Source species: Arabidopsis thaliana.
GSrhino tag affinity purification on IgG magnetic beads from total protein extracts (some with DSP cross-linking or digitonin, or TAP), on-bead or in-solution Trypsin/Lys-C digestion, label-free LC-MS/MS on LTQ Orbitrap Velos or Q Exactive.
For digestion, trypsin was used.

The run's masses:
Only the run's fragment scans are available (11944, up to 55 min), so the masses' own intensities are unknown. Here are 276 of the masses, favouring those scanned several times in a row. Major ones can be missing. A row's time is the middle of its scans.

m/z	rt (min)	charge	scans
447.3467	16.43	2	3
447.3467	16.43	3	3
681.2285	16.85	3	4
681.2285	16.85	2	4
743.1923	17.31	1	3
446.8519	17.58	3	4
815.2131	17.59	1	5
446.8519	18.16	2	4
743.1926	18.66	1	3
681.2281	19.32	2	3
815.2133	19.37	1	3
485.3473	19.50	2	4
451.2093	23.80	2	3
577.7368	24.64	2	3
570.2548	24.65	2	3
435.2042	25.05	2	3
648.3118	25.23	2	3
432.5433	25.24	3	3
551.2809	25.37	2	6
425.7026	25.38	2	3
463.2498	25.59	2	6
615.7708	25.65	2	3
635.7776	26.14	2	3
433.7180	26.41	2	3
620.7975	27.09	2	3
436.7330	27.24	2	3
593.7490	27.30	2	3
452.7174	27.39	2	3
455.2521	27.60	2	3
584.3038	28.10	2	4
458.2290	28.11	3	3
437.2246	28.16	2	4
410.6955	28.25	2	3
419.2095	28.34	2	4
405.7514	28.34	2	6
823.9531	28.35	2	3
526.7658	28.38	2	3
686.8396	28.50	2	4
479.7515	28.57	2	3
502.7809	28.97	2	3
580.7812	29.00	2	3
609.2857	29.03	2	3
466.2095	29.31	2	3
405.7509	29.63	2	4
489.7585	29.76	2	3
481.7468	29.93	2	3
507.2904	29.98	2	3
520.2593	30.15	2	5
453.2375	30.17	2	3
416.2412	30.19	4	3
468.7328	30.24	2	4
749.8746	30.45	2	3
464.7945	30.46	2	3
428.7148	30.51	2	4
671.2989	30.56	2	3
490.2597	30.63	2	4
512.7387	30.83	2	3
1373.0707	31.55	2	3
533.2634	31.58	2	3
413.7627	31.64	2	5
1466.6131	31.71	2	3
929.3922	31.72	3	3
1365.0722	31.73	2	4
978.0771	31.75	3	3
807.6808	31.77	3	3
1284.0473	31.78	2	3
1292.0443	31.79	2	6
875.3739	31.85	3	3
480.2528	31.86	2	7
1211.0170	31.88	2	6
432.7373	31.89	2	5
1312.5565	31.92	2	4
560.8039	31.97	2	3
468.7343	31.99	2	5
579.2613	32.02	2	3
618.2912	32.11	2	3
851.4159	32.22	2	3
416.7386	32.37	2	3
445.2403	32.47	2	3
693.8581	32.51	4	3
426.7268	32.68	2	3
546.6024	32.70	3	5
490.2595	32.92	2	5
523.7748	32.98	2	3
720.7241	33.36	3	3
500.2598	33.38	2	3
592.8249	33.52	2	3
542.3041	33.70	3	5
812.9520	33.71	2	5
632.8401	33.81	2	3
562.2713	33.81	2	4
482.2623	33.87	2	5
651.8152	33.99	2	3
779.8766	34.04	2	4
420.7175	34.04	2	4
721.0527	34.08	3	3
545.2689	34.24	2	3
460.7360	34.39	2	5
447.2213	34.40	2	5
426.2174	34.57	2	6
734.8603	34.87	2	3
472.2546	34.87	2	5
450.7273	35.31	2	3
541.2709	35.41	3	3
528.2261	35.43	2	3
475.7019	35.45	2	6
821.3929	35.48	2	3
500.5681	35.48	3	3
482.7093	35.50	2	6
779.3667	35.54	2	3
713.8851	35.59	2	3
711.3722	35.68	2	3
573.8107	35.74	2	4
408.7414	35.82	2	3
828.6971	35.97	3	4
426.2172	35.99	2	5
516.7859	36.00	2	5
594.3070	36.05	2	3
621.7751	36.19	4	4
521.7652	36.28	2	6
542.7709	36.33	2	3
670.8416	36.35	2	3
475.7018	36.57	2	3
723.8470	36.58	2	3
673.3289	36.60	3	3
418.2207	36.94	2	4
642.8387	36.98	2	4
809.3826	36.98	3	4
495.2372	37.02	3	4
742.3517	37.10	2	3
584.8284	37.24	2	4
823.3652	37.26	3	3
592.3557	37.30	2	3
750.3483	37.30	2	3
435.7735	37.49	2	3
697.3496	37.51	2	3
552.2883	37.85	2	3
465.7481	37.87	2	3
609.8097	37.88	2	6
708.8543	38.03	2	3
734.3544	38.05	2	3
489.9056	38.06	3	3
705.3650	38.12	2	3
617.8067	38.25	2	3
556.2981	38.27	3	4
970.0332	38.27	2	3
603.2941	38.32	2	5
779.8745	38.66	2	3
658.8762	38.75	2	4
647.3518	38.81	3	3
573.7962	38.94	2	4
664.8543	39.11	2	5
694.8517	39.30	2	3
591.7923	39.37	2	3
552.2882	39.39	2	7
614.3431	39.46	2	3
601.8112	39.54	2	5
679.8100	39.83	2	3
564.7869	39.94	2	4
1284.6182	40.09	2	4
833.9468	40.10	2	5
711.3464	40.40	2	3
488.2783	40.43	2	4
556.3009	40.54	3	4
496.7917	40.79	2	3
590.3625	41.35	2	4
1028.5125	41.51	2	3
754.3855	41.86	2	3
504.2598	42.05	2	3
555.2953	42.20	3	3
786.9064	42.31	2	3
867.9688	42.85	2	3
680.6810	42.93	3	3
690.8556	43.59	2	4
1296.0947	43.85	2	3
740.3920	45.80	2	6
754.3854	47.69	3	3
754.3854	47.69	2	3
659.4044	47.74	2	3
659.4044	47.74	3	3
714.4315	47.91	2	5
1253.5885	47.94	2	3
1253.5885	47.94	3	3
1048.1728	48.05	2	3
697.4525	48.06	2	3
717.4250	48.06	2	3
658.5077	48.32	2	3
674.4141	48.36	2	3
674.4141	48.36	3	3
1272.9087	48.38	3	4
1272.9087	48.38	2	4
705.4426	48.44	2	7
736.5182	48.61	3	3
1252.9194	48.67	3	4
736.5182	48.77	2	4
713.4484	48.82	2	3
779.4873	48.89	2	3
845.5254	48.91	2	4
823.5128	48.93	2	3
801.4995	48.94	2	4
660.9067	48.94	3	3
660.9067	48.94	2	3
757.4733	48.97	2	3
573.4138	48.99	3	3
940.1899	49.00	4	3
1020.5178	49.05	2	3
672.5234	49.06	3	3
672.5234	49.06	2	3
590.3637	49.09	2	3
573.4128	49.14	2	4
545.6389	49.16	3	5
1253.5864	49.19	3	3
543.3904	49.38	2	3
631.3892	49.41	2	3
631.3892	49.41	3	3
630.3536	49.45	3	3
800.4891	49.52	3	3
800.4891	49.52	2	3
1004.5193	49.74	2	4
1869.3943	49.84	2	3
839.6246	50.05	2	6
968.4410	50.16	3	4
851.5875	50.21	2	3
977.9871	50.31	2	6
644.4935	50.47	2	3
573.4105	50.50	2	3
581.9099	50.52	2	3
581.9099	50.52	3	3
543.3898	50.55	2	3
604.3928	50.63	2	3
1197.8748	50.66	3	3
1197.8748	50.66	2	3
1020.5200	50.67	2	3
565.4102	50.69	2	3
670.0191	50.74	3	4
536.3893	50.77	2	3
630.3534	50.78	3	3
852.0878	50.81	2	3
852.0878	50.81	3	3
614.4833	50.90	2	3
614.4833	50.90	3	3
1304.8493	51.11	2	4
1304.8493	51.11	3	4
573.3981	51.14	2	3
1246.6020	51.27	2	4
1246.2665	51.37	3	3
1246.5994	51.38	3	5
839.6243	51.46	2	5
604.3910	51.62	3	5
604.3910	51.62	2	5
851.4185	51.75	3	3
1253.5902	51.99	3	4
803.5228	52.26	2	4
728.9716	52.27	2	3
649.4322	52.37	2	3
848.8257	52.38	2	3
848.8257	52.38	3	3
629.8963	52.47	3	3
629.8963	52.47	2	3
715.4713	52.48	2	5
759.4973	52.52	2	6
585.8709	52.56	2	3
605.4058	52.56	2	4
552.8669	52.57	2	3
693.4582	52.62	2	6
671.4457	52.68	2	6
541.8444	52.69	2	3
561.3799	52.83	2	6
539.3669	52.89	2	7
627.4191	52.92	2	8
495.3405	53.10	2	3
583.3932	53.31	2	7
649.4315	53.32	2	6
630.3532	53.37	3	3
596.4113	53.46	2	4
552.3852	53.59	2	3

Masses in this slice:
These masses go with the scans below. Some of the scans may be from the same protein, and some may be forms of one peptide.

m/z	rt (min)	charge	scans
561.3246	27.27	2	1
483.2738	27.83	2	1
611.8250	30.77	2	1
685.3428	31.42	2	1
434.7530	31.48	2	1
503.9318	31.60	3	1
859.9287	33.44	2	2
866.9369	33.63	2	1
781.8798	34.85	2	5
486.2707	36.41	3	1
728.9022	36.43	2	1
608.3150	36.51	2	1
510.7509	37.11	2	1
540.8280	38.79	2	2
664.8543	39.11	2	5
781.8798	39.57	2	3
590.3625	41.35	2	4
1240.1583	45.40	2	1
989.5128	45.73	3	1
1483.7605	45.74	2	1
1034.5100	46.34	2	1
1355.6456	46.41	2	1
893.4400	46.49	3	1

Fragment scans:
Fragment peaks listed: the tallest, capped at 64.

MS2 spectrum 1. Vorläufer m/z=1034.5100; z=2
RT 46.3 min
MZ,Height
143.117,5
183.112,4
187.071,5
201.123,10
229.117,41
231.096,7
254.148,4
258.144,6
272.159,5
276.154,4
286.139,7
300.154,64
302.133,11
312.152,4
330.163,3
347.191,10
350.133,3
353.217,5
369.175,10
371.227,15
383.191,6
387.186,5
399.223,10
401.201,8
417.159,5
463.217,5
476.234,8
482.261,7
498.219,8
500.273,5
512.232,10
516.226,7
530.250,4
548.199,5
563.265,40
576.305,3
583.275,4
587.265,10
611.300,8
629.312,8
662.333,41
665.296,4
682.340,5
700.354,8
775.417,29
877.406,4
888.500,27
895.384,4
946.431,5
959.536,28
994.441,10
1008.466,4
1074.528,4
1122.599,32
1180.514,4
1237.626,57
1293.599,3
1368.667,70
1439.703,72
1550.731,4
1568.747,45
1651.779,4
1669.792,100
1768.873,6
Best hit: IDAVTEAMDYALIVSEAEK
Reliability: almost certain, 99%
Fragment annotation: 187.071 int DA, 201.123 a2, 229.117 b2, 231.096 int TE, 258.144 y2-18, 272.159 a3, 276.154 y2, 286.139 int DAV, 300.154 b3, 302.133 int TEA, 330.163 y3-17, 347.191 y3, 350.133 int DYA, 371.227 a4, 387.186 int DAVT, 399.223 b4, 401.201 int AVTE, 417.159 int SEAE, 463.217 int DYAL, 476.234 y4, 482.261 b5-18, 500.273 b5, 563.265 y5, 611.300 b6-18, 629.312 b6, 662.333 y6, 682.340 b7-18, 700.354 b7, 775.417 y7, 888.500 y8, 959.536 y9, 1122.599 y10, 1180.514 b11, 1237.626 y11, 1293.599 b12, 1368.667 y12, 1439.703 y13, 1550.731 y14-18, 1568.747 y14, 1651.779 y15-18, 1669.792 y15, 1768.873 y16

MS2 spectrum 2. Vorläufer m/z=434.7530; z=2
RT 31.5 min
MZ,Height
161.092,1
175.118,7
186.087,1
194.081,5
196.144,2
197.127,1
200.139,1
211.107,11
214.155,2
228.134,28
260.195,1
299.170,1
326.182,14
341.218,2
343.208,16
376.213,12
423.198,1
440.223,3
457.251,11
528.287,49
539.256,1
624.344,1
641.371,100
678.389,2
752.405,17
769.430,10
Best hit: VQIANPAR
Reliability: almost certain, 99%
Fragment annotation: 175.118 y1, 186.087 int AN, 200.139 a2, 211.107 b2-17, 228.134 b2, 299.170 int IAN, 326.182 y3-17, 341.218 b3, 343.208 y3, 440.223 y4-17, 457.251 y4, 528.287 y5, 624.344 y6-17, 641.371 y6, 752.405 y7-17, 769.430 y7

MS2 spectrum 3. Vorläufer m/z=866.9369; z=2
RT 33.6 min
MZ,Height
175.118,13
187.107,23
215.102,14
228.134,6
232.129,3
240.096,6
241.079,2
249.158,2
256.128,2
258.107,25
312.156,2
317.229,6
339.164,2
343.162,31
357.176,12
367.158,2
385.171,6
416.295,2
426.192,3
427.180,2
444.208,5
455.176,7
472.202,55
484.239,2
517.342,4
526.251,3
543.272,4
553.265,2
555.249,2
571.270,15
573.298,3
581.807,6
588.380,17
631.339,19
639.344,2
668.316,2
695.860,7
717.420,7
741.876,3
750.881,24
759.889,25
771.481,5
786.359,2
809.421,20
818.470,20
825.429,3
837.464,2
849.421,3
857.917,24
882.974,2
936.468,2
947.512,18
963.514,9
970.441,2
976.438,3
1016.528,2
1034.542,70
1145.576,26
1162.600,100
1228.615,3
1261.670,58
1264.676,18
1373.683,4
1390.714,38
Best hit: DVQEVQSETEATVK[Methyl]R
Reliability: highly likely, 90%
Fragment annotation: 175.118 y1, 187.107 a2, 215.102 b2, 228.134 int VQ, 240.096 int QE-18, 258.107 int QE, 317.229 y2, 339.164 int VQE-18, 343.162 b3, 357.176 int VQE, 416.295 y3, 444.208 a4, 455.176 b4-17, 472.202 b4, 517.342 y4, 543.272 a5, 553.265 b5-18, 571.270 b5, 581.807 y10^2, 588.380 y5, 631.339 y11^2, 695.860 y12^2, 717.420 y6, 750.881 y13-18^2, 759.889 y13^2, 786.359 b7, 809.421 y14^2, 818.470 y7, 947.512 y8, 1016.528 y9-18, 1034.542 y9, 1145.576 y10-17, 1162.600 y10, 1261.670 y11, 1373.683 y12-17, 1390.714 y12

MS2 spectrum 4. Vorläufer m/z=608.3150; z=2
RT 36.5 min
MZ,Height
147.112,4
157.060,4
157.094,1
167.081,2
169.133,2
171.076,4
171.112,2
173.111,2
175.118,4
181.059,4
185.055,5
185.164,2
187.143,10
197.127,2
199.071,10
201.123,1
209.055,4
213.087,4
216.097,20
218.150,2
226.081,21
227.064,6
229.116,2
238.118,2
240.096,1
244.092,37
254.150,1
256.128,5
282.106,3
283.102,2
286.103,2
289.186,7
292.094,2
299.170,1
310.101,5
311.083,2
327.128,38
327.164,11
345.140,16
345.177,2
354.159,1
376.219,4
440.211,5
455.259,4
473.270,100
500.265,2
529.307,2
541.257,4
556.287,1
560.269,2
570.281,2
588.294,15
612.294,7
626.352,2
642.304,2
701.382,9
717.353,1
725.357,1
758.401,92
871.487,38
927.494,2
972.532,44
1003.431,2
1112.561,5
Best hit: NETIGLDPSAAK
Reliability: almost certain, 99%
Fragment annotation: 147.112 y1, 171.112 int IG, 201.123 y2-17, 213.087 int DP, 216.097 a2, 218.150 y2, 226.081 b2-18, 227.064 b2-17, 229.116 int LD, 238.118 int PSA-18, 244.092 b2, 256.128 int PSA, 289.186 y3, 327.128 b3-18, 327.164 int PSAA, 345.140 b3, 376.219 y4, 440.211 b4-18, 455.259 y5-18, 473.270 y5, 570.281 y6-18, 588.294 y6, 701.382 y7, 758.401 y8, 871.487 y9, 972.532 y10

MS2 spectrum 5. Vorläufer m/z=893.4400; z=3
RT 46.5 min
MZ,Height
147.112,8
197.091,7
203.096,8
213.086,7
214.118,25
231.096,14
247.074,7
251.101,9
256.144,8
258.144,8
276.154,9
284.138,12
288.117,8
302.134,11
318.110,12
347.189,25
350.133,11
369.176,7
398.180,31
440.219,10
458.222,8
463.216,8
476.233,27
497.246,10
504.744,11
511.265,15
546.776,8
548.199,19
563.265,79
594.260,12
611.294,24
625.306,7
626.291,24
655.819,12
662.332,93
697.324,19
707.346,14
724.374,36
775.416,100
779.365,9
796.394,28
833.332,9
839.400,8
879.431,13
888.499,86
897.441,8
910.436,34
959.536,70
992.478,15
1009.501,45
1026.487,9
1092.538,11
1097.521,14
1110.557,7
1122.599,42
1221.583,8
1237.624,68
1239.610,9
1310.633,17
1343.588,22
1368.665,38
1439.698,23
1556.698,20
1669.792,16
Compared with scan 1, the neutral mass is about 610.29 Da heavier. The peaks in common include that scan's y7, y8, y9, y10, y11, y12, y13 and y15. Moved by the same mass: scan 1's b2 to 839.400 (b7 here), b3 to 910.436 (b8 here), b4 to 1009.501 (b9 here), b5 to 1110.557 (b10 here), b7 to 1310.633 (b12 here).
Best hit: VNPWNIDAVTEAMDYALIVSEAEK
Reliability: almost certain, 99%
Fragment annotation: 147.112 y1, 197.091 b2-17, 213.086 int TE-18, 214.118 b2, 231.096 int TE, 247.074 int MD, 256.144 int PW-28, 258.144 y2-18, 276.154 y2, 284.138 int PW, 288.117 int SEA, 302.134 int TEA, 318.110 int AMD, 347.189 y3, 350.133 int DYA, 398.180 int NPW, 458.222 y4-18, 463.216 int DYAL, 476.233 y4, 497.246 b4, 511.265 int PWNI, 563.265 y5, 594.260 b5-17, 611.294 b5, 626.291 int PWNID, 662.332 y6, 697.324 int PWNIDA, 707.346 b6-17, 724.374 b6, 775.416 y7, 839.400 b7, 888.499 y8, 910.436 b8, 959.536 y9, 992.478 b9-17, 1009.501 b9, 1092.538 b10-18, 1110.557 b10, 1122.599 y10, 1221.583 b11-18, 1237.624 y11, 1310.633 b12, 1368.665 y12, 1439.698 y13, 1556.698 b14, 1669.792 y15

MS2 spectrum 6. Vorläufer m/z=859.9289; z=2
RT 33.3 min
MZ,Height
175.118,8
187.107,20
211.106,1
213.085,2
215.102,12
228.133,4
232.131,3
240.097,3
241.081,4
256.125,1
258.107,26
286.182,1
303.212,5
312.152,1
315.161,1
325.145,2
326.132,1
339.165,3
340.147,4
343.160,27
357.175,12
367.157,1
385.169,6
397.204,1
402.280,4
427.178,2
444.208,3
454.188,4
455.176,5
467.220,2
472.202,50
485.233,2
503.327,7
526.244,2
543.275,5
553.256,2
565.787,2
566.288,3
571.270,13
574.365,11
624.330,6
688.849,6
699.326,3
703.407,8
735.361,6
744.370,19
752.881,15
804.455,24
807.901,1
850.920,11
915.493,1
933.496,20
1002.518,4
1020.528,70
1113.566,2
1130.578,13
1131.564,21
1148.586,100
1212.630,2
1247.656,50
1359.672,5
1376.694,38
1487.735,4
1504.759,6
Relative to scan 3, the neutral mass is about 14.02 Da lighter. Recurring here: that scan's b2, b3, b4, b5 and y1. Shifted by that mass: scan 3's y2 to 303.212, y3 to 402.280, y4 to 503.327, y5 to 574.365, y6 to 703.407.
Best hit: DVQEVQSETEATVKR
Reliability: almost certain, 99%
Fragment annotation: 175.118 y1, 187.107 a2, 215.102 b2, 228.133 int VQ, 240.097 int QE-18, 258.107 int QE, 286.182 y2-17, 303.212 y2, 315.161 a3, 326.132 b3-17, 339.165 int VQE-18, 343.160 b3, 357.175 int VQE, 402.280 y3, 444.208 a4, 454.188 b4-18, 455.176 b4-17, 472.202 b4, 485.233 int QEVQ, 503.327 y4, 543.275 a5, 553.256 b5-18, 565.787 y10-18^2, 566.288 y10-17^2, 571.270 b5, 574.365 y5, 624.330 y11^2, 688.849 y12^2, 699.326 b6, 703.407 y6, 744.370 y13-17^2, 752.881 y13^2, 804.455 y7, 850.920 p-18^2, 915.493 y8-18, 933.496 y8, 1002.518 y9-18, 1020.528 y9, 1130.578 y10-18, 1131.564 y10-17, 1148.586 y10, 1247.656 y11, 1359.672 y12-17, 1376.694 y12, 1487.735 y13-17, 1504.759 y13

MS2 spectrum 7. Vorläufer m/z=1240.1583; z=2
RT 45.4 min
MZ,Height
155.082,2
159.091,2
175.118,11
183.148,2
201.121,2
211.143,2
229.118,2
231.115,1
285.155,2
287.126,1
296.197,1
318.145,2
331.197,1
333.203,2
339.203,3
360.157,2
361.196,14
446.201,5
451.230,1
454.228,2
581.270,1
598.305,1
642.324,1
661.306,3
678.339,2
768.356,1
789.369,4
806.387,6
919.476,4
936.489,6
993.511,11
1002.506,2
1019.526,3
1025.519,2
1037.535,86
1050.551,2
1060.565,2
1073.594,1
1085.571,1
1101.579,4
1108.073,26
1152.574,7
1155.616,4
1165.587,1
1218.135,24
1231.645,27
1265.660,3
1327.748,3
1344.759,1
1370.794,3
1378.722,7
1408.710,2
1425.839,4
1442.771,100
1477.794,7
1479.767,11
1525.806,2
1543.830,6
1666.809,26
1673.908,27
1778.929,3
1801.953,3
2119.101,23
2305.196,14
Best hit: FGRPGYQPVVLIDTPLQFFER
Reliability: almost certain, 99%
Fragment annotation: 155.082 int PG, 175.118 y1, 183.148 int PL-28, 201.121 int ID-28, 211.143 int PL, 229.118 int ID, 296.197 int PVV, 318.145 int PGY, 333.203 a3, 339.203 int PLQ, 361.196 b3, 446.201 int PGYQ, 451.230 y3, 581.270 y4-17, 598.305 y4, 642.324 int PGYQPV, 661.306 b6-17, 678.339 b6, 789.369 b7-17, 806.387 b7, 919.476 y7-17, 936.489 y7, 1002.506 b9, 1019.526 y8-18, 1037.535 y8, 1101.579 b10, 1152.574 y9, 1231.645 p-17^2, 1265.660 y10, 1327.748 b12, 1378.722 y11, 1442.771 b13, 1477.794 y12, 1525.806 b14-18, 1543.830 b14, 1673.908 y14, 1801.953 y15, 2119.101 y18, 2305.196 b20

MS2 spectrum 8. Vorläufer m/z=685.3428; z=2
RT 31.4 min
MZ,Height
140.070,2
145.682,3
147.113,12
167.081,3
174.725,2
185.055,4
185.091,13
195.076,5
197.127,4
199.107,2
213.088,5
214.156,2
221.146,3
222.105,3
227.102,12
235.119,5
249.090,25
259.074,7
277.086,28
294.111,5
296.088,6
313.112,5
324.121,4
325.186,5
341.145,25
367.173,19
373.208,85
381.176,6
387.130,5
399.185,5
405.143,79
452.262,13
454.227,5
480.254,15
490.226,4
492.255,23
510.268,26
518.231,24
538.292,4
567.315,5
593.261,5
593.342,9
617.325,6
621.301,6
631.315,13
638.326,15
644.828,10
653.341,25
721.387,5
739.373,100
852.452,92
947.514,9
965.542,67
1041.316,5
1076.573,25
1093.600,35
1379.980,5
Best hit: M[Oxidation]EQLLTQHPEK
Reliability: almost certain, 99%
Fragment annotation: 147.113 y1, 199.107 int PE-28, 213.088 b2-64, 227.102 int PE, 235.119 int HP, 249.090 a2, 259.074 b2-18, 277.086 b2, 341.145 b3-64, 367.173 int TQH, 373.208 y3, 387.130 b3-18, 405.143 b3, 454.227 b4-64, 480.254 int LTQH, 492.255 y4-18, 510.268 y4, 518.231 b4, 538.292 y9-18^2, 567.315 b5-64, 621.301 y5-17, 631.315 b5, 638.326 y5, 653.341 p-64^2, 739.373 y6, 852.452 y7, 965.542 y8, 1076.573 y9-17, 1093.600 y9

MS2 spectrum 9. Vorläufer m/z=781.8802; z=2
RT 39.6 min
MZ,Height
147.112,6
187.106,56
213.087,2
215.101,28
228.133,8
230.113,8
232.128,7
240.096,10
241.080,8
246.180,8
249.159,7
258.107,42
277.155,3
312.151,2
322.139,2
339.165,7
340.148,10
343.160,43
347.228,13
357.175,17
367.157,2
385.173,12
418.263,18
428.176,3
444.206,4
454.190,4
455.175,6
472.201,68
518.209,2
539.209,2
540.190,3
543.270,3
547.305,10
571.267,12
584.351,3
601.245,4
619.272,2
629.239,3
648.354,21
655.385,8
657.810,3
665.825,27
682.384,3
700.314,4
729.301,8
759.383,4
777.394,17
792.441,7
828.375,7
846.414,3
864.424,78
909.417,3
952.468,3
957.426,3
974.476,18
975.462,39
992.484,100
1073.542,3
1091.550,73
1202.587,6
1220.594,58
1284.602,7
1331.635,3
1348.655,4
Compared with scan 6, this peptide measures about 156.10 Da lighter. Recurring here: that scan's b2, b3, b4 and b5. Moved by the same mass: that scan's y2 to 147.112 (y1 here), y3 to 246.180 (y2 here), y4 to 347.228 (y3 here), y5 to 418.263 (y4 here), y6 to 547.305 (y5 here).
Best hit: DVQEVQSETEATVK
Reliability: almost certain, 99%
Fragment annotation: 147.112 y1, 187.106 a2, 215.101 b2, 228.133 int VQ, 230.113 int QE-28, 240.096 int QE-18, 246.180 y2, 258.107 int QE, 339.165 int VQE-18, 343.160 b3, 347.228 y3, 357.175 int VQE, 418.263 y4, 444.206 a4, 454.190 b4-18, 455.175 b4-17, 472.201 b4, 543.270 a5, 547.305 y5, 571.267 b5, 648.354 y6, 665.825 y12-18^2, 759.383 y7-18, 777.394 y7, 846.414 y8-18, 864.424 y8, 974.476 y9-18, 975.462 y9-17, 992.484 y9, 1073.542 y10-18, 1091.550 y10, 1202.587 y11-18, 1220.594 y11, 1331.635 y12-17, 1348.655 y12

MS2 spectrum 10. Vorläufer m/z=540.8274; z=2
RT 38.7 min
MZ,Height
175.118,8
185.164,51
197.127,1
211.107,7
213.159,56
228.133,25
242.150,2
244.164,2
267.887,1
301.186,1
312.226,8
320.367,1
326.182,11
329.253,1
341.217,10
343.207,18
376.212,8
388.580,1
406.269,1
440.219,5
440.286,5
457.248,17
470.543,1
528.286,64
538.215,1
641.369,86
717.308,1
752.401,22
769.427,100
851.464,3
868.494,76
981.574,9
Against scan 2, the neutral mass is about 212.15 Da heavier. Recurring here: scan 2's y1, y3, y4, y5, y6 and y7. Shifted by that mass: scan 2's b2 to 440.286 (b4 here).
Best hit: VLVQIANPAR
Reliability: almost certain, 99%
Fragment annotation: 175.118 y1, 185.164 a2, 213.159 b2, 228.133 int VQ, 242.150 int QI, 312.226 b3, 326.182 y3-17, 341.217 int LVQ, 343.207 y3, 440.219 y4-17, 440.286 b4, 457.248 y4, 528.286 y5, 641.369 y6, 752.401 y7-17, 769.427 y7, 851.464 y8-17, 868.494 y8, 981.574 y9

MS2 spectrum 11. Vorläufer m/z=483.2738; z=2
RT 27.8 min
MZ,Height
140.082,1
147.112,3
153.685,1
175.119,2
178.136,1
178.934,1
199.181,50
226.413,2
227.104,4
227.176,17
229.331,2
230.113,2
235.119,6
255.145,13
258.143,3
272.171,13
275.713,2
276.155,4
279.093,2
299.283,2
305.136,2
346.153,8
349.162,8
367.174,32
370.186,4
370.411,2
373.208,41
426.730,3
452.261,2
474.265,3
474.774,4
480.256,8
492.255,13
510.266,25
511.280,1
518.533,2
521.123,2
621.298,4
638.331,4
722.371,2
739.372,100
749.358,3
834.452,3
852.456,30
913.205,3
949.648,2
Against scan 8, the neutral mass is about 404.14 Da lighter. Recurring here: that scan's y1, y3, y4, y5, y6 and y7. Moved by the same mass: that scan's b5 to 227.176 (b2 here).
Best hit: LLTQHPEK
Reliability: almost certain, 99%
Fragment annotation: 147.112 y1, 199.181 a2, 227.104 int PE, 227.176 b2, 230.113 int TQ, 235.119 int HP, 258.143 y2-18, 276.155 y2, 349.162 int TQH-18, 367.174 int TQH, 370.186 y6^2, 373.208 y3, 426.730 y7^2, 474.265 p-18^2, 480.256 int LTQH, 492.255 y4-18, 510.266 y4, 621.298 y5-17, 638.331 y5, 739.372 y6, 834.452 y7-18, 852.456 y7

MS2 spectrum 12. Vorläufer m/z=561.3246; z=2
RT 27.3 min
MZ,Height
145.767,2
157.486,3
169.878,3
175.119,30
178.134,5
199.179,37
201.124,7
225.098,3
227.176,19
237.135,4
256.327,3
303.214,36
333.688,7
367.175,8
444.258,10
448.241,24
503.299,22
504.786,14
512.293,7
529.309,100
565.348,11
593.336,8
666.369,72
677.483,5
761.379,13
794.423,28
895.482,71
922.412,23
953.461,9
Relative to scan 11, the neutral mass is about 156.10 Da heavier. Shared peaks include that scan's b2. Moved by the same mass: scan 11's y1 to 303.214 (y2 here), y3 to 529.309 (y4 here), y4 to 666.369 (y5 here), y5 to 794.423 (y6 here), y6 to 895.482 (y7 here).
Best hit: LLTQHPEKR
Reliability: almost certain, 99%
Fragment annotation: 175.119 y1, 199.179 a2, 227.176 b2, 303.214 y2, 333.688 y5^2, 367.175 int TQH, 448.241 y7^2, 504.786 y8^2, 529.309 y4, 565.348 a5, 593.336 b5, 666.369 y5, 794.423 y6, 895.482 y7

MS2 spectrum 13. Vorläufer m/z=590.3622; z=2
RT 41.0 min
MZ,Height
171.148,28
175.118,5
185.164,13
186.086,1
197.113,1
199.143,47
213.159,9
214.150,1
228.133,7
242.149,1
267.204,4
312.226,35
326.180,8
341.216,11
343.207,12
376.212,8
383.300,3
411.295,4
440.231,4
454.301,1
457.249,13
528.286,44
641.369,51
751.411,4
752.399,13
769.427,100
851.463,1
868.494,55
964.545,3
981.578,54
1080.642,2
Compared with scan 10, this peptide measures about 99.07 Da heavier. The peaks in common include that scan's y1, y3, y4, y5, y6, y7, y8 and y9. Shifted by that mass: scan 10's b2 to 312.226 (b3 here), b3 to 411.295 (b4 here).
Best hit: VVLVQIANPAR
Reliability: almost certain, 99%
Fragment annotation: 171.148 a2, 175.118 y1, 185.164 int VL-28, 186.086 int AN, 199.143 b2, 213.159 int VL, 228.133 int VQ, 242.149 int QI, 312.226 b3, 326.180 y3-17, 341.216 int LVQ, 343.207 y3, 383.300 a4, 411.295 b4, 454.301 int LVQI, 457.249 y4, 528.286 y5, 641.369 y6, 752.399 y7-17, 769.427 y7, 851.463 y8-17, 868.494 y8, 964.545 y9-17, 981.578 y9, 1080.642 y10

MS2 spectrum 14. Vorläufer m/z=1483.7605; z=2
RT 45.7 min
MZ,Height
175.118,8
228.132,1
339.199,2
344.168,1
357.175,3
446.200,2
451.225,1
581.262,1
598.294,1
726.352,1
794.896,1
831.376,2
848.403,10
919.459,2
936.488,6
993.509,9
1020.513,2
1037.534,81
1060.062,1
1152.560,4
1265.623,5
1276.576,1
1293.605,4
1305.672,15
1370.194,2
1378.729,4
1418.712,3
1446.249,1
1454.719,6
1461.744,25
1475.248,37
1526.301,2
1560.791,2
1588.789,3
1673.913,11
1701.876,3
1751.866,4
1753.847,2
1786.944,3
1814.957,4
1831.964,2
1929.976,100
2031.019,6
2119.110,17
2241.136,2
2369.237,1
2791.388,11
Against scan 7, the neutral mass is about 487.20 Da heavier. Shared peaks include that scan's y3, y4, y7, y8, y9, y11, y14 and y18. Shifted by that mass: scan 7's b3 to 848.403 (b7 here), b7 to 1293.605 (b11 here), b10 to 1588.789 (b14 here), b12 to 1814.957 (b16 here), b13 to 1929.976 (b17 here).
Best hit: INEMFGRPGYQPVVLIDTPLQFFER
Reliability: almost certain, 99%
Fragment annotation: 175.118 y1, 228.132 b2, 339.199 int PLQ, 357.175 b3, 446.200 int PGYQ, 451.225 y3, 581.262 y4-17, 598.294 y4, 726.352 y5, 794.896 b14^2, 831.376 b7-17, 848.403 b7, 919.459 y7-17, 936.488 y7, 1020.513 y8-17, 1037.534 y8, 1060.062 y18^2, 1152.560 y9, 1276.576 b11-17, 1293.605 b11, 1305.672 y22^2, 1370.194 y23^2, 1378.729 y11, 1418.712 y24-17^2, 1475.248 p-17^2, 1560.791 a14, 1588.789 b14, 1673.913 y14, 1701.876 b15, 1814.957 b16, 1929.976 b17, 2031.019 b18, 2119.110 y18, 2369.237 b21

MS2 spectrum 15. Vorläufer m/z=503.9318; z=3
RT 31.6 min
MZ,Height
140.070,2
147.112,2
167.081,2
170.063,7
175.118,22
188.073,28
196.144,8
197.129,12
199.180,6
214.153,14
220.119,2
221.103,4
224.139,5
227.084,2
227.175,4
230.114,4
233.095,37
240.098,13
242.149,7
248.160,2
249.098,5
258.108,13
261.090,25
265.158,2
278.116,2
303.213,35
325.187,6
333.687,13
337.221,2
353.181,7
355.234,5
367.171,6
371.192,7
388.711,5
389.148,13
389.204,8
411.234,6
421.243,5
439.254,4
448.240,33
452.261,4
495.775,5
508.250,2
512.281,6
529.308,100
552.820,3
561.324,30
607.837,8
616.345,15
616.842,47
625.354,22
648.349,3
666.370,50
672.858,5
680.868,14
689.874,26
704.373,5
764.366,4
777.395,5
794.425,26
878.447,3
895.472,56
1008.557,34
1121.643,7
Compared with scan 12, this peptide measures about 388.14 Da heavier. Recurring here: scan 12's y1, y2, y4, y5, y5^2, y6, y7 and y7^2.
Best hit: MEQLLTQHPEKR
Reliability: almost certain, 99%
Fragment annotation: 175.118 y1, 199.180 int LL-28, 214.153 int QL-28, 227.175 int LL, 230.114 int TQ, 233.095 a2, 240.098 int EQ-18, 242.149 int QL, 258.108 int EQ, 261.090 b2, 265.158 y4^2, 303.213 y2, 333.687 y5^2, 353.181 int EQL-18, 355.234 int QLL, 367.171 int TQH, 371.192 int EQL, 388.711 y6-18^2, 389.148 b3, 389.204 y6-17^2, 448.240 y7^2, 495.775 y8-18^2, 512.281 y4-17, 529.308 y4, 561.324 y9^2, 616.345 y10-18^2, 616.842 y10-17^2, 625.354 y10^2, 666.370 y5, 680.868 y11-18^2, 689.874 y11^2, 777.395 y6-17, 794.425 y6, 878.447 y7-17, 895.472 y7, 1008.557 y8, 1121.643 y9

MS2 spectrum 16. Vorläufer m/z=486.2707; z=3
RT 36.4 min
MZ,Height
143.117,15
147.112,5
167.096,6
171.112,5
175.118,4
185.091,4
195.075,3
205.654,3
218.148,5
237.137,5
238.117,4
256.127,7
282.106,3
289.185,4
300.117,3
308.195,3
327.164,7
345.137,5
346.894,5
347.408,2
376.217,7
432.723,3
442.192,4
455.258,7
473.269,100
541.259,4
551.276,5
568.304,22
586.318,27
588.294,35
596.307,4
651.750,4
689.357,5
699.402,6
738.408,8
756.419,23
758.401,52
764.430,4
Relative to scan 4, this peptide measures about 241.17 Da heavier. Shared peaks include that scan's y1, y2, y3, y4, y5, y6 and y8. Shifted by that mass: that scan's b3 to 586.318 (b5 here).
Best hit: KLNETIGLDPSAAK
Reliability: almost certain, 99%
Fragment annotation: 143.117 int IG-28, 147.112 y1, 171.112 int IG, 185.091 int PS, 218.148 y2, 237.137 y5^2, 238.117 int PSA-18, 256.127 int PSA, 282.106 int DPS-18, 289.185 y3, 300.117 int DPS, 327.164 int PSAA, 345.137 int NET, 376.217 y4, 455.258 y5-18, 473.269 y5, 568.304 b5-18, 586.318 b5, 588.294 y6, 699.402 b6, 738.408 b7-18, 756.419 b7, 758.401 y8

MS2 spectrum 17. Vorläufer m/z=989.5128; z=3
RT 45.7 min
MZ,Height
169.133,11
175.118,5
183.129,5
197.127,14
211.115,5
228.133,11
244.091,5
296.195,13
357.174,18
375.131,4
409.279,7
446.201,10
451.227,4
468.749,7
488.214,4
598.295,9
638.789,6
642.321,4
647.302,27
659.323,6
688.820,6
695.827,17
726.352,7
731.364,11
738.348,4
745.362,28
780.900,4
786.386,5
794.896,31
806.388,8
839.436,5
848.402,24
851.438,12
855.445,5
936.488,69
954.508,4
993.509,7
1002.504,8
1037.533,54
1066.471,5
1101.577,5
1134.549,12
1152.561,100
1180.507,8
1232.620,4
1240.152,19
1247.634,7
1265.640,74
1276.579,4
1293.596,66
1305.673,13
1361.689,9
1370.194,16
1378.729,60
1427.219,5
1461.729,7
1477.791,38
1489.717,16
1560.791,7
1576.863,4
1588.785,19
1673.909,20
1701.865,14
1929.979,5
The same neutral mass as scan 14, in a different charge state and at about the same time. Recurring here: that scan's y5, y7, y8, y9, y11, y14, y22^2 and y23^2.
Best hit: INEMFGRPGYQPVVLIDTPLQFFER
Reliability: almost certain, 99%
Fragment annotation: 169.133 int PV-28, 175.118 y1, 197.127 int PV, 228.133 b2, 244.091 int NE, 296.195 int PVV, 357.174 b3, 375.131 int NEM, 409.279 int PVVL, 446.201 int PGYQ, 451.227 y3, 468.749 y7^2, 488.214 b4, 598.295 y4, 638.789 b11-17^2, 642.321 int PGYQPV, 647.302 b11^2, 695.827 b12^2, 726.352 y5, 745.362 b13^2, 786.386 b14-17^2, 794.896 b14^2, 839.436 y6, 848.402 b7, 851.438 b15^2, 936.488 y7, 1037.533 y8, 1134.549 y9-18, 1152.561 y9, 1240.152 y21^2, 1247.634 y10-18, 1265.640 y10, 1276.579 b11-17, 1293.596 b11, 1305.673 y22^2, 1361.689 y11-17, 1370.194 y23^2, 1378.729 y11, 1427.219 y24^2, 1461.729 a13, 1477.791 y12, 1489.717 b13, 1560.791 a14, 1576.863 y13, 1588.785 b14, 1673.909 y14, 1701.865 b15, 1929.979 b17

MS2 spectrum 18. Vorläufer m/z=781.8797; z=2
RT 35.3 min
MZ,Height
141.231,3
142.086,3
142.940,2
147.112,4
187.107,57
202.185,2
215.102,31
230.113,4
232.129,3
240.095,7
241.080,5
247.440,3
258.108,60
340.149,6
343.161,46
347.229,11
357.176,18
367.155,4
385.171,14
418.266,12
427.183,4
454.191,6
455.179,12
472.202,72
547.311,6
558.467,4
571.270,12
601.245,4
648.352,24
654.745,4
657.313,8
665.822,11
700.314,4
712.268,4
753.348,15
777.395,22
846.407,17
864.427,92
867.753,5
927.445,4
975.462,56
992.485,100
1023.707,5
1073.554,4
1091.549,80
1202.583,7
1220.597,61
Same precursor as scan 9, but 4 min earlier. The peaks in common include that scan's y4, y5, y6, y7, y8, y9, y10 and y11.
Best hit: DVQEVQSETEATVK
Reliability: almost certain, 99%
Fragment annotation: 147.112 y1, 187.107 a2, 215.102 b2, 230.113 int QE-28, 240.095 int QE-18, 258.108 int QE, 343.161 b3, 347.229 y3, 357.176 int VQE, 418.266 y4, 454.191 b4-18, 455.179 b4-17, 472.202 b4, 547.311 y5, 571.270 b5, 648.352 y6, 665.822 y12-18^2, 777.395 y7, 846.407 y8-18, 864.427 y8, 975.462 y9-17, 992.485 y9, 1073.554 y10-18, 1091.549 y10, 1202.583 y11-18, 1220.597 y11

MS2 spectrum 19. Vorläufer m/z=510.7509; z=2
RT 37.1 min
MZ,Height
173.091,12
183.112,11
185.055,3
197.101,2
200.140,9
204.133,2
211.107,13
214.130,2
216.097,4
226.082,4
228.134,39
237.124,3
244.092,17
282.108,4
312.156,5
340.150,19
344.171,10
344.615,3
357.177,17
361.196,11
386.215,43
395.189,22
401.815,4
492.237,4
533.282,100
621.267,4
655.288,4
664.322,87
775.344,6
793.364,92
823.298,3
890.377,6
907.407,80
Compared with scan 14, the neutral mass is about 1946.02 Da lighter. Recurring here: that scan's b2 and b3. Shifted by that mass: scan 14's y18 to 173.091 (y2 here).
Best hit: INEMFGRPG
Reliability: almost certain, 99%
Fragment annotation: 173.091 y2, 200.140 a2, 211.107 b2-17, 214.130 int GR, 216.097 int NE-28, 226.082 int NE-18, 228.134 b2, 244.092 int NE, 340.150 b3-17, 357.177 b3, 361.196 int FGR, 386.215 y4, 492.237 int MFGR, 533.282 y5, 664.322 y6, 793.364 y7, 890.377 y8-17, 907.407 y8

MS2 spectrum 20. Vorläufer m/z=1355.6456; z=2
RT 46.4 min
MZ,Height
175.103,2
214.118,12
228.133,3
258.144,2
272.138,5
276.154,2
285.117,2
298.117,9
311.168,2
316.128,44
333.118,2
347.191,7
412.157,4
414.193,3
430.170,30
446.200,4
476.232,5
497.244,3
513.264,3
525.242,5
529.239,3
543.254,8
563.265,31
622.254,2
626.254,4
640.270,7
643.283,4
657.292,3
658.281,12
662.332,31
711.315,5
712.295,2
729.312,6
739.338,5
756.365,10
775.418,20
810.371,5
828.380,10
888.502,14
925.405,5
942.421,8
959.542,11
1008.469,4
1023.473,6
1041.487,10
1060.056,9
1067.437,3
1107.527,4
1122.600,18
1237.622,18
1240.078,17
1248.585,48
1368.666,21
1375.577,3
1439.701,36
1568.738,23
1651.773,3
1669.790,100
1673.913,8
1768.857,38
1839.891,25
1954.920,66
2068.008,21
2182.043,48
Compared with scan 5, this peptide measures about 31.98 Da heavier. Shared peaks include that scan's y7, y8, y9, y10, y11, y12, y13 and y15. Moved by the same mass: scan 5's b5 to 643.283, b6 to 756.365, b8 to 942.421, b9 to 1041.487.
Best hit: VNPW[Dioxidation]NIDAVTEAMDYALIVSEAEK
Reliability: highly likely, 90%
Fragment annotation: 214.118 b2, 228.133 int NI, 258.144 y2-18, 276.154 y2, 311.168 b3, 316.128 int PW[Dioxidation], 333.118 int W[Dioxidation]N, 347.191 y3, 414.193 int NIDA, 430.170 int NPW[Dioxidation], 446.200 int W[Dioxidation]NI, 476.232 y4, 529.239 b4, 543.254 int PW[Dioxidation]NI, 563.265 y5, 626.254 b5-17, 643.283 b5, 658.281 int PW[Dioxidation]NID, 662.332 y6, 729.312 int PW[Dioxidation]NIDA, 739.338 b6-17, 756.365 b6, 775.418 y7, 888.502 y8, 925.405 b8-17, 942.421 b8, 959.542 y9, 1023.473 b9-18, 1041.487 b9, 1122.600 y10, 1237.622 y11, 1240.078 y22-18^2, 1368.666 y12, 1439.701 y13, 1568.738 y14, 1651.773 y15-18, 1669.790 y15, 1768.857 y16, 1839.891 y17, 1954.920 y18, 2068.008 y19, 2182.043 y20

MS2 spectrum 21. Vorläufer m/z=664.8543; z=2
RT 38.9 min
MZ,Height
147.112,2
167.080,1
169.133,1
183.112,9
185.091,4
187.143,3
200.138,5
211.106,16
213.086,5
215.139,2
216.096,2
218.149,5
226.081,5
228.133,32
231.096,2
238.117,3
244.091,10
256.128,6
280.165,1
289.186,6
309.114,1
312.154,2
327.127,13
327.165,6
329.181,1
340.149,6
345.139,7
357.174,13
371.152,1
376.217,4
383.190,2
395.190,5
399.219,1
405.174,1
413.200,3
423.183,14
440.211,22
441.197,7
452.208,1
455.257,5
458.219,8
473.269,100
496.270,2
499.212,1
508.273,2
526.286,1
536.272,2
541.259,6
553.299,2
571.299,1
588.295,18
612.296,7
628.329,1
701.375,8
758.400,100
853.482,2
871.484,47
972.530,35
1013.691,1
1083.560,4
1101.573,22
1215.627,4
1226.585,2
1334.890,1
Relative to scan 4, the neutral mass is about 113.08 Da heavier. The peaks in common include scan 4's y3, y4, y5, y6, y7, y8, y9 and y10. Moved by the same mass: scan 4's b2 to 357.174 (b3 here), b3 to 458.219 (b4 here).
Best hit: LNETIGLDPSAAK
Reliability: almost certain, 99%
Fragment annotation: 147.112 y1, 167.080 int PS-18, 185.091 int PS, 187.143 int TI-28, 200.138 a2, 211.106 b2-17, 213.086 int DP, 215.139 int TI, 216.096 int NE-28, 218.149 y2, 226.081 int NE-18, 228.133 b2, 231.096 int ET, 238.117 int PSA-18, 244.091 int NE, 256.128 int PSA, 289.186 y3, 327.127 int NET-18, 327.165 int PSAA, 329.181 a3, 340.149 b3-17, 345.139 int NET, 357.174 b3, 371.152 int DPSA, 376.217 y4, 383.190 int GLDP, 399.219 int IGLD, 413.200 int LDPS, 440.211 b4-18, 441.197 b4-17, 455.257 y5-18, 458.219 b4, 473.269 y5, 553.299 b5-18, 571.299 b5, 588.295 y6, 628.329 b6, 701.375 y7, 758.400 y8, 871.484 y9, 972.530 y10, 1083.560 y11-18, 1101.573 y11

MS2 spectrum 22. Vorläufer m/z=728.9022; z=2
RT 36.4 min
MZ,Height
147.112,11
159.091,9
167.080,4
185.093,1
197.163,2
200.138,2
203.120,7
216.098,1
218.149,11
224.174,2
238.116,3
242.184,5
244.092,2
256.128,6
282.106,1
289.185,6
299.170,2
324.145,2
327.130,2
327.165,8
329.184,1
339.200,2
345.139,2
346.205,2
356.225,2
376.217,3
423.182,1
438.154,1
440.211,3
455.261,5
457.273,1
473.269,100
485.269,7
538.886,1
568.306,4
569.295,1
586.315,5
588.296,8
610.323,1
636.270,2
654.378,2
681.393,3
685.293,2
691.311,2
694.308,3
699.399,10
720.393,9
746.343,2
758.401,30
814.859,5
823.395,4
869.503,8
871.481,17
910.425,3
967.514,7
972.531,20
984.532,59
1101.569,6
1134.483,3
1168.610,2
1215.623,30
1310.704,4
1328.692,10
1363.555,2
The same neutral mass as scan 16, in a different charge state and at about the same time. Shared peaks include scan 16's b6, y1, y2, y3, y4, y5, y6 and y8.
Best hit: KLNETIGLDPSAAK
Reliability: almost certain, 99%
Fragment annotation: 147.112 y1, 167.080 int PS-18, 185.093 int PS, 200.138 y2-18, 216.098 int NE-28, 218.149 y2, 224.174 b2-18, 238.116 int PSA-18, 242.184 b2, 244.092 int NE, 256.128 int PSA, 289.185 y3, 327.130 int NET-18, 327.165 int PSAA, 339.200 b3-17, 345.139 int NET, 356.225 b3, 376.217 y4, 455.261 y5-18, 457.273 a4, 473.269 y5, 485.269 b4, 568.306 b5-18, 569.295 b5-17, 586.315 b5, 588.296 y6, 681.393 b6-18, 699.399 b6, 720.393 p-17^2, 758.401 y8, 869.503 b8, 871.481 y9, 967.514 b9-17, 972.531 y10, 984.532 b9, 1101.569 y11, 1168.610 b11, 1215.623 y12, 1310.704 b13, 1328.692 y13

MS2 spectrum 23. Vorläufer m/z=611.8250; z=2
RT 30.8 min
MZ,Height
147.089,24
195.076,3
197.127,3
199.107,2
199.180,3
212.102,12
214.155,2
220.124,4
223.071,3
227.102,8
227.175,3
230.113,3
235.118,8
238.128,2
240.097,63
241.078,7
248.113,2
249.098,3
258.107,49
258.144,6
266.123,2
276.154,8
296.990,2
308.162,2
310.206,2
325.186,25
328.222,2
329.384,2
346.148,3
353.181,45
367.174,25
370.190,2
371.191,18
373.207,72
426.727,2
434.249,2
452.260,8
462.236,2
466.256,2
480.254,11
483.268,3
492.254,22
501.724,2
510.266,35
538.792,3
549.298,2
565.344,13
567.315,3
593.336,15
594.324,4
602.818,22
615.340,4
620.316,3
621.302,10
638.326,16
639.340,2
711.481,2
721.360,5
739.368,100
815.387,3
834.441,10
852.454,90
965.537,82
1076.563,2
Relative to scan 11, this peptide measures about 257.10 Da heavier. The peaks in common include scan 11's y2, y3, y4, y5, y6, y6^2, y7 and y7^2.
Best hit: EQLLTQHPEK
Reliability: almost certain, 99%
Fragment annotation: 199.107 int PE-28, 199.180 int LL-28, 227.102 int PE, 227.175 int LL, 230.113 a2, 235.118 int HP, 238.128 int QH-28, 240.097 b2-18, 241.078 b2-17, 258.107 b2, 258.144 y2-18, 266.123 int QH, 276.154 y2, 328.222 int LLT, 353.181 b3-18, 367.174 int TQH, 370.190 y6^2, 371.191 b3, 373.207 y3, 426.727 y7^2, 480.254 int LTQH, 483.268 y8^2, 492.254 y4-18, 510.266 y4, 538.792 y9-17^2, 567.315 b5-18, 602.818 p-18^2, 620.316 y5-18, 621.302 y5-17, 638.326 y5, 721.360 y6-18, 739.368 y6, 834.441 y7-18, 852.454 y7, 965.537 y8, 1076.563 y9-17

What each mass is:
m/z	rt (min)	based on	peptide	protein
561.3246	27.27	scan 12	LLTQHPEKR	TPS5
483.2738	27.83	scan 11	LLTQHPEK	TPS5
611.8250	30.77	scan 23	EQLLTQHPEK	TPS5
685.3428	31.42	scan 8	M[Oxidation]EQLLTQHPEK	TPS5
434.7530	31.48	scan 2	VQIANPAR	TPS5 (or a close relative)
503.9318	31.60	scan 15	MEQLLTQHPEKR	TPS5
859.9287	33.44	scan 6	DVQEVQSETEATVKR	TPS5
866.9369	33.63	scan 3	DVQEVQSETEATVK[Methyl]R	TPS5
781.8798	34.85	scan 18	DVQEVQSETEATVK	TPS5
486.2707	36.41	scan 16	KLNETIGLDPSAAK	TPS5
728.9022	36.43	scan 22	KLNETIGLDPSAAK	TPS5
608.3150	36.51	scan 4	NETIGLDPSAAK	TPS5
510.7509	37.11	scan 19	INEMFGRPG	TPS5
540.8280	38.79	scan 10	VLVQIANPAR	TPS5 (or a close relative)
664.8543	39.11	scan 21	LNETIGLDPSAAK	TPS5
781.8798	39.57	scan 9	DVQEVQSETEATVK	TPS5
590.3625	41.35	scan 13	VVLVQIANPAR	TPS5 (or a close relative)
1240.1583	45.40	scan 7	FGRPGYQPVVLIDTPLQFFER	TPS5
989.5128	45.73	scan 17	INEMFGRPGYQPVVLIDTPLQFFER	TPS5
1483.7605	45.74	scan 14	INEMFGRPGYQPVVLIDTPLQFFER	TPS5
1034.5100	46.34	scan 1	IDAVTEAMDYALIVSEAEK	TPS5
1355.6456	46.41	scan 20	VNPW[Dioxidation]NIDAVTEAMDYALIVSEAEK	TPS5
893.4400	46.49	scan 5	VNPWNIDAVTEAMDYALIVSEAEK	TPS5

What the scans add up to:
- Scans 1, 2, 3, 4, 5, 6, 7, 8, 9, 10, 11, 12, 13, 14, 15, 16, 17, 18, 19, 20, 21, 22 and 23: 18 peptides of Alpha,alpha-trehalose-phosphate synthase [UDP-forming] 5 (TPS5, O23617). These scans cover residues 356-367, 370-380, 385-424, 459-472 and 494-517 of its 862 residues. 3 of the peptides could also come from a close relative.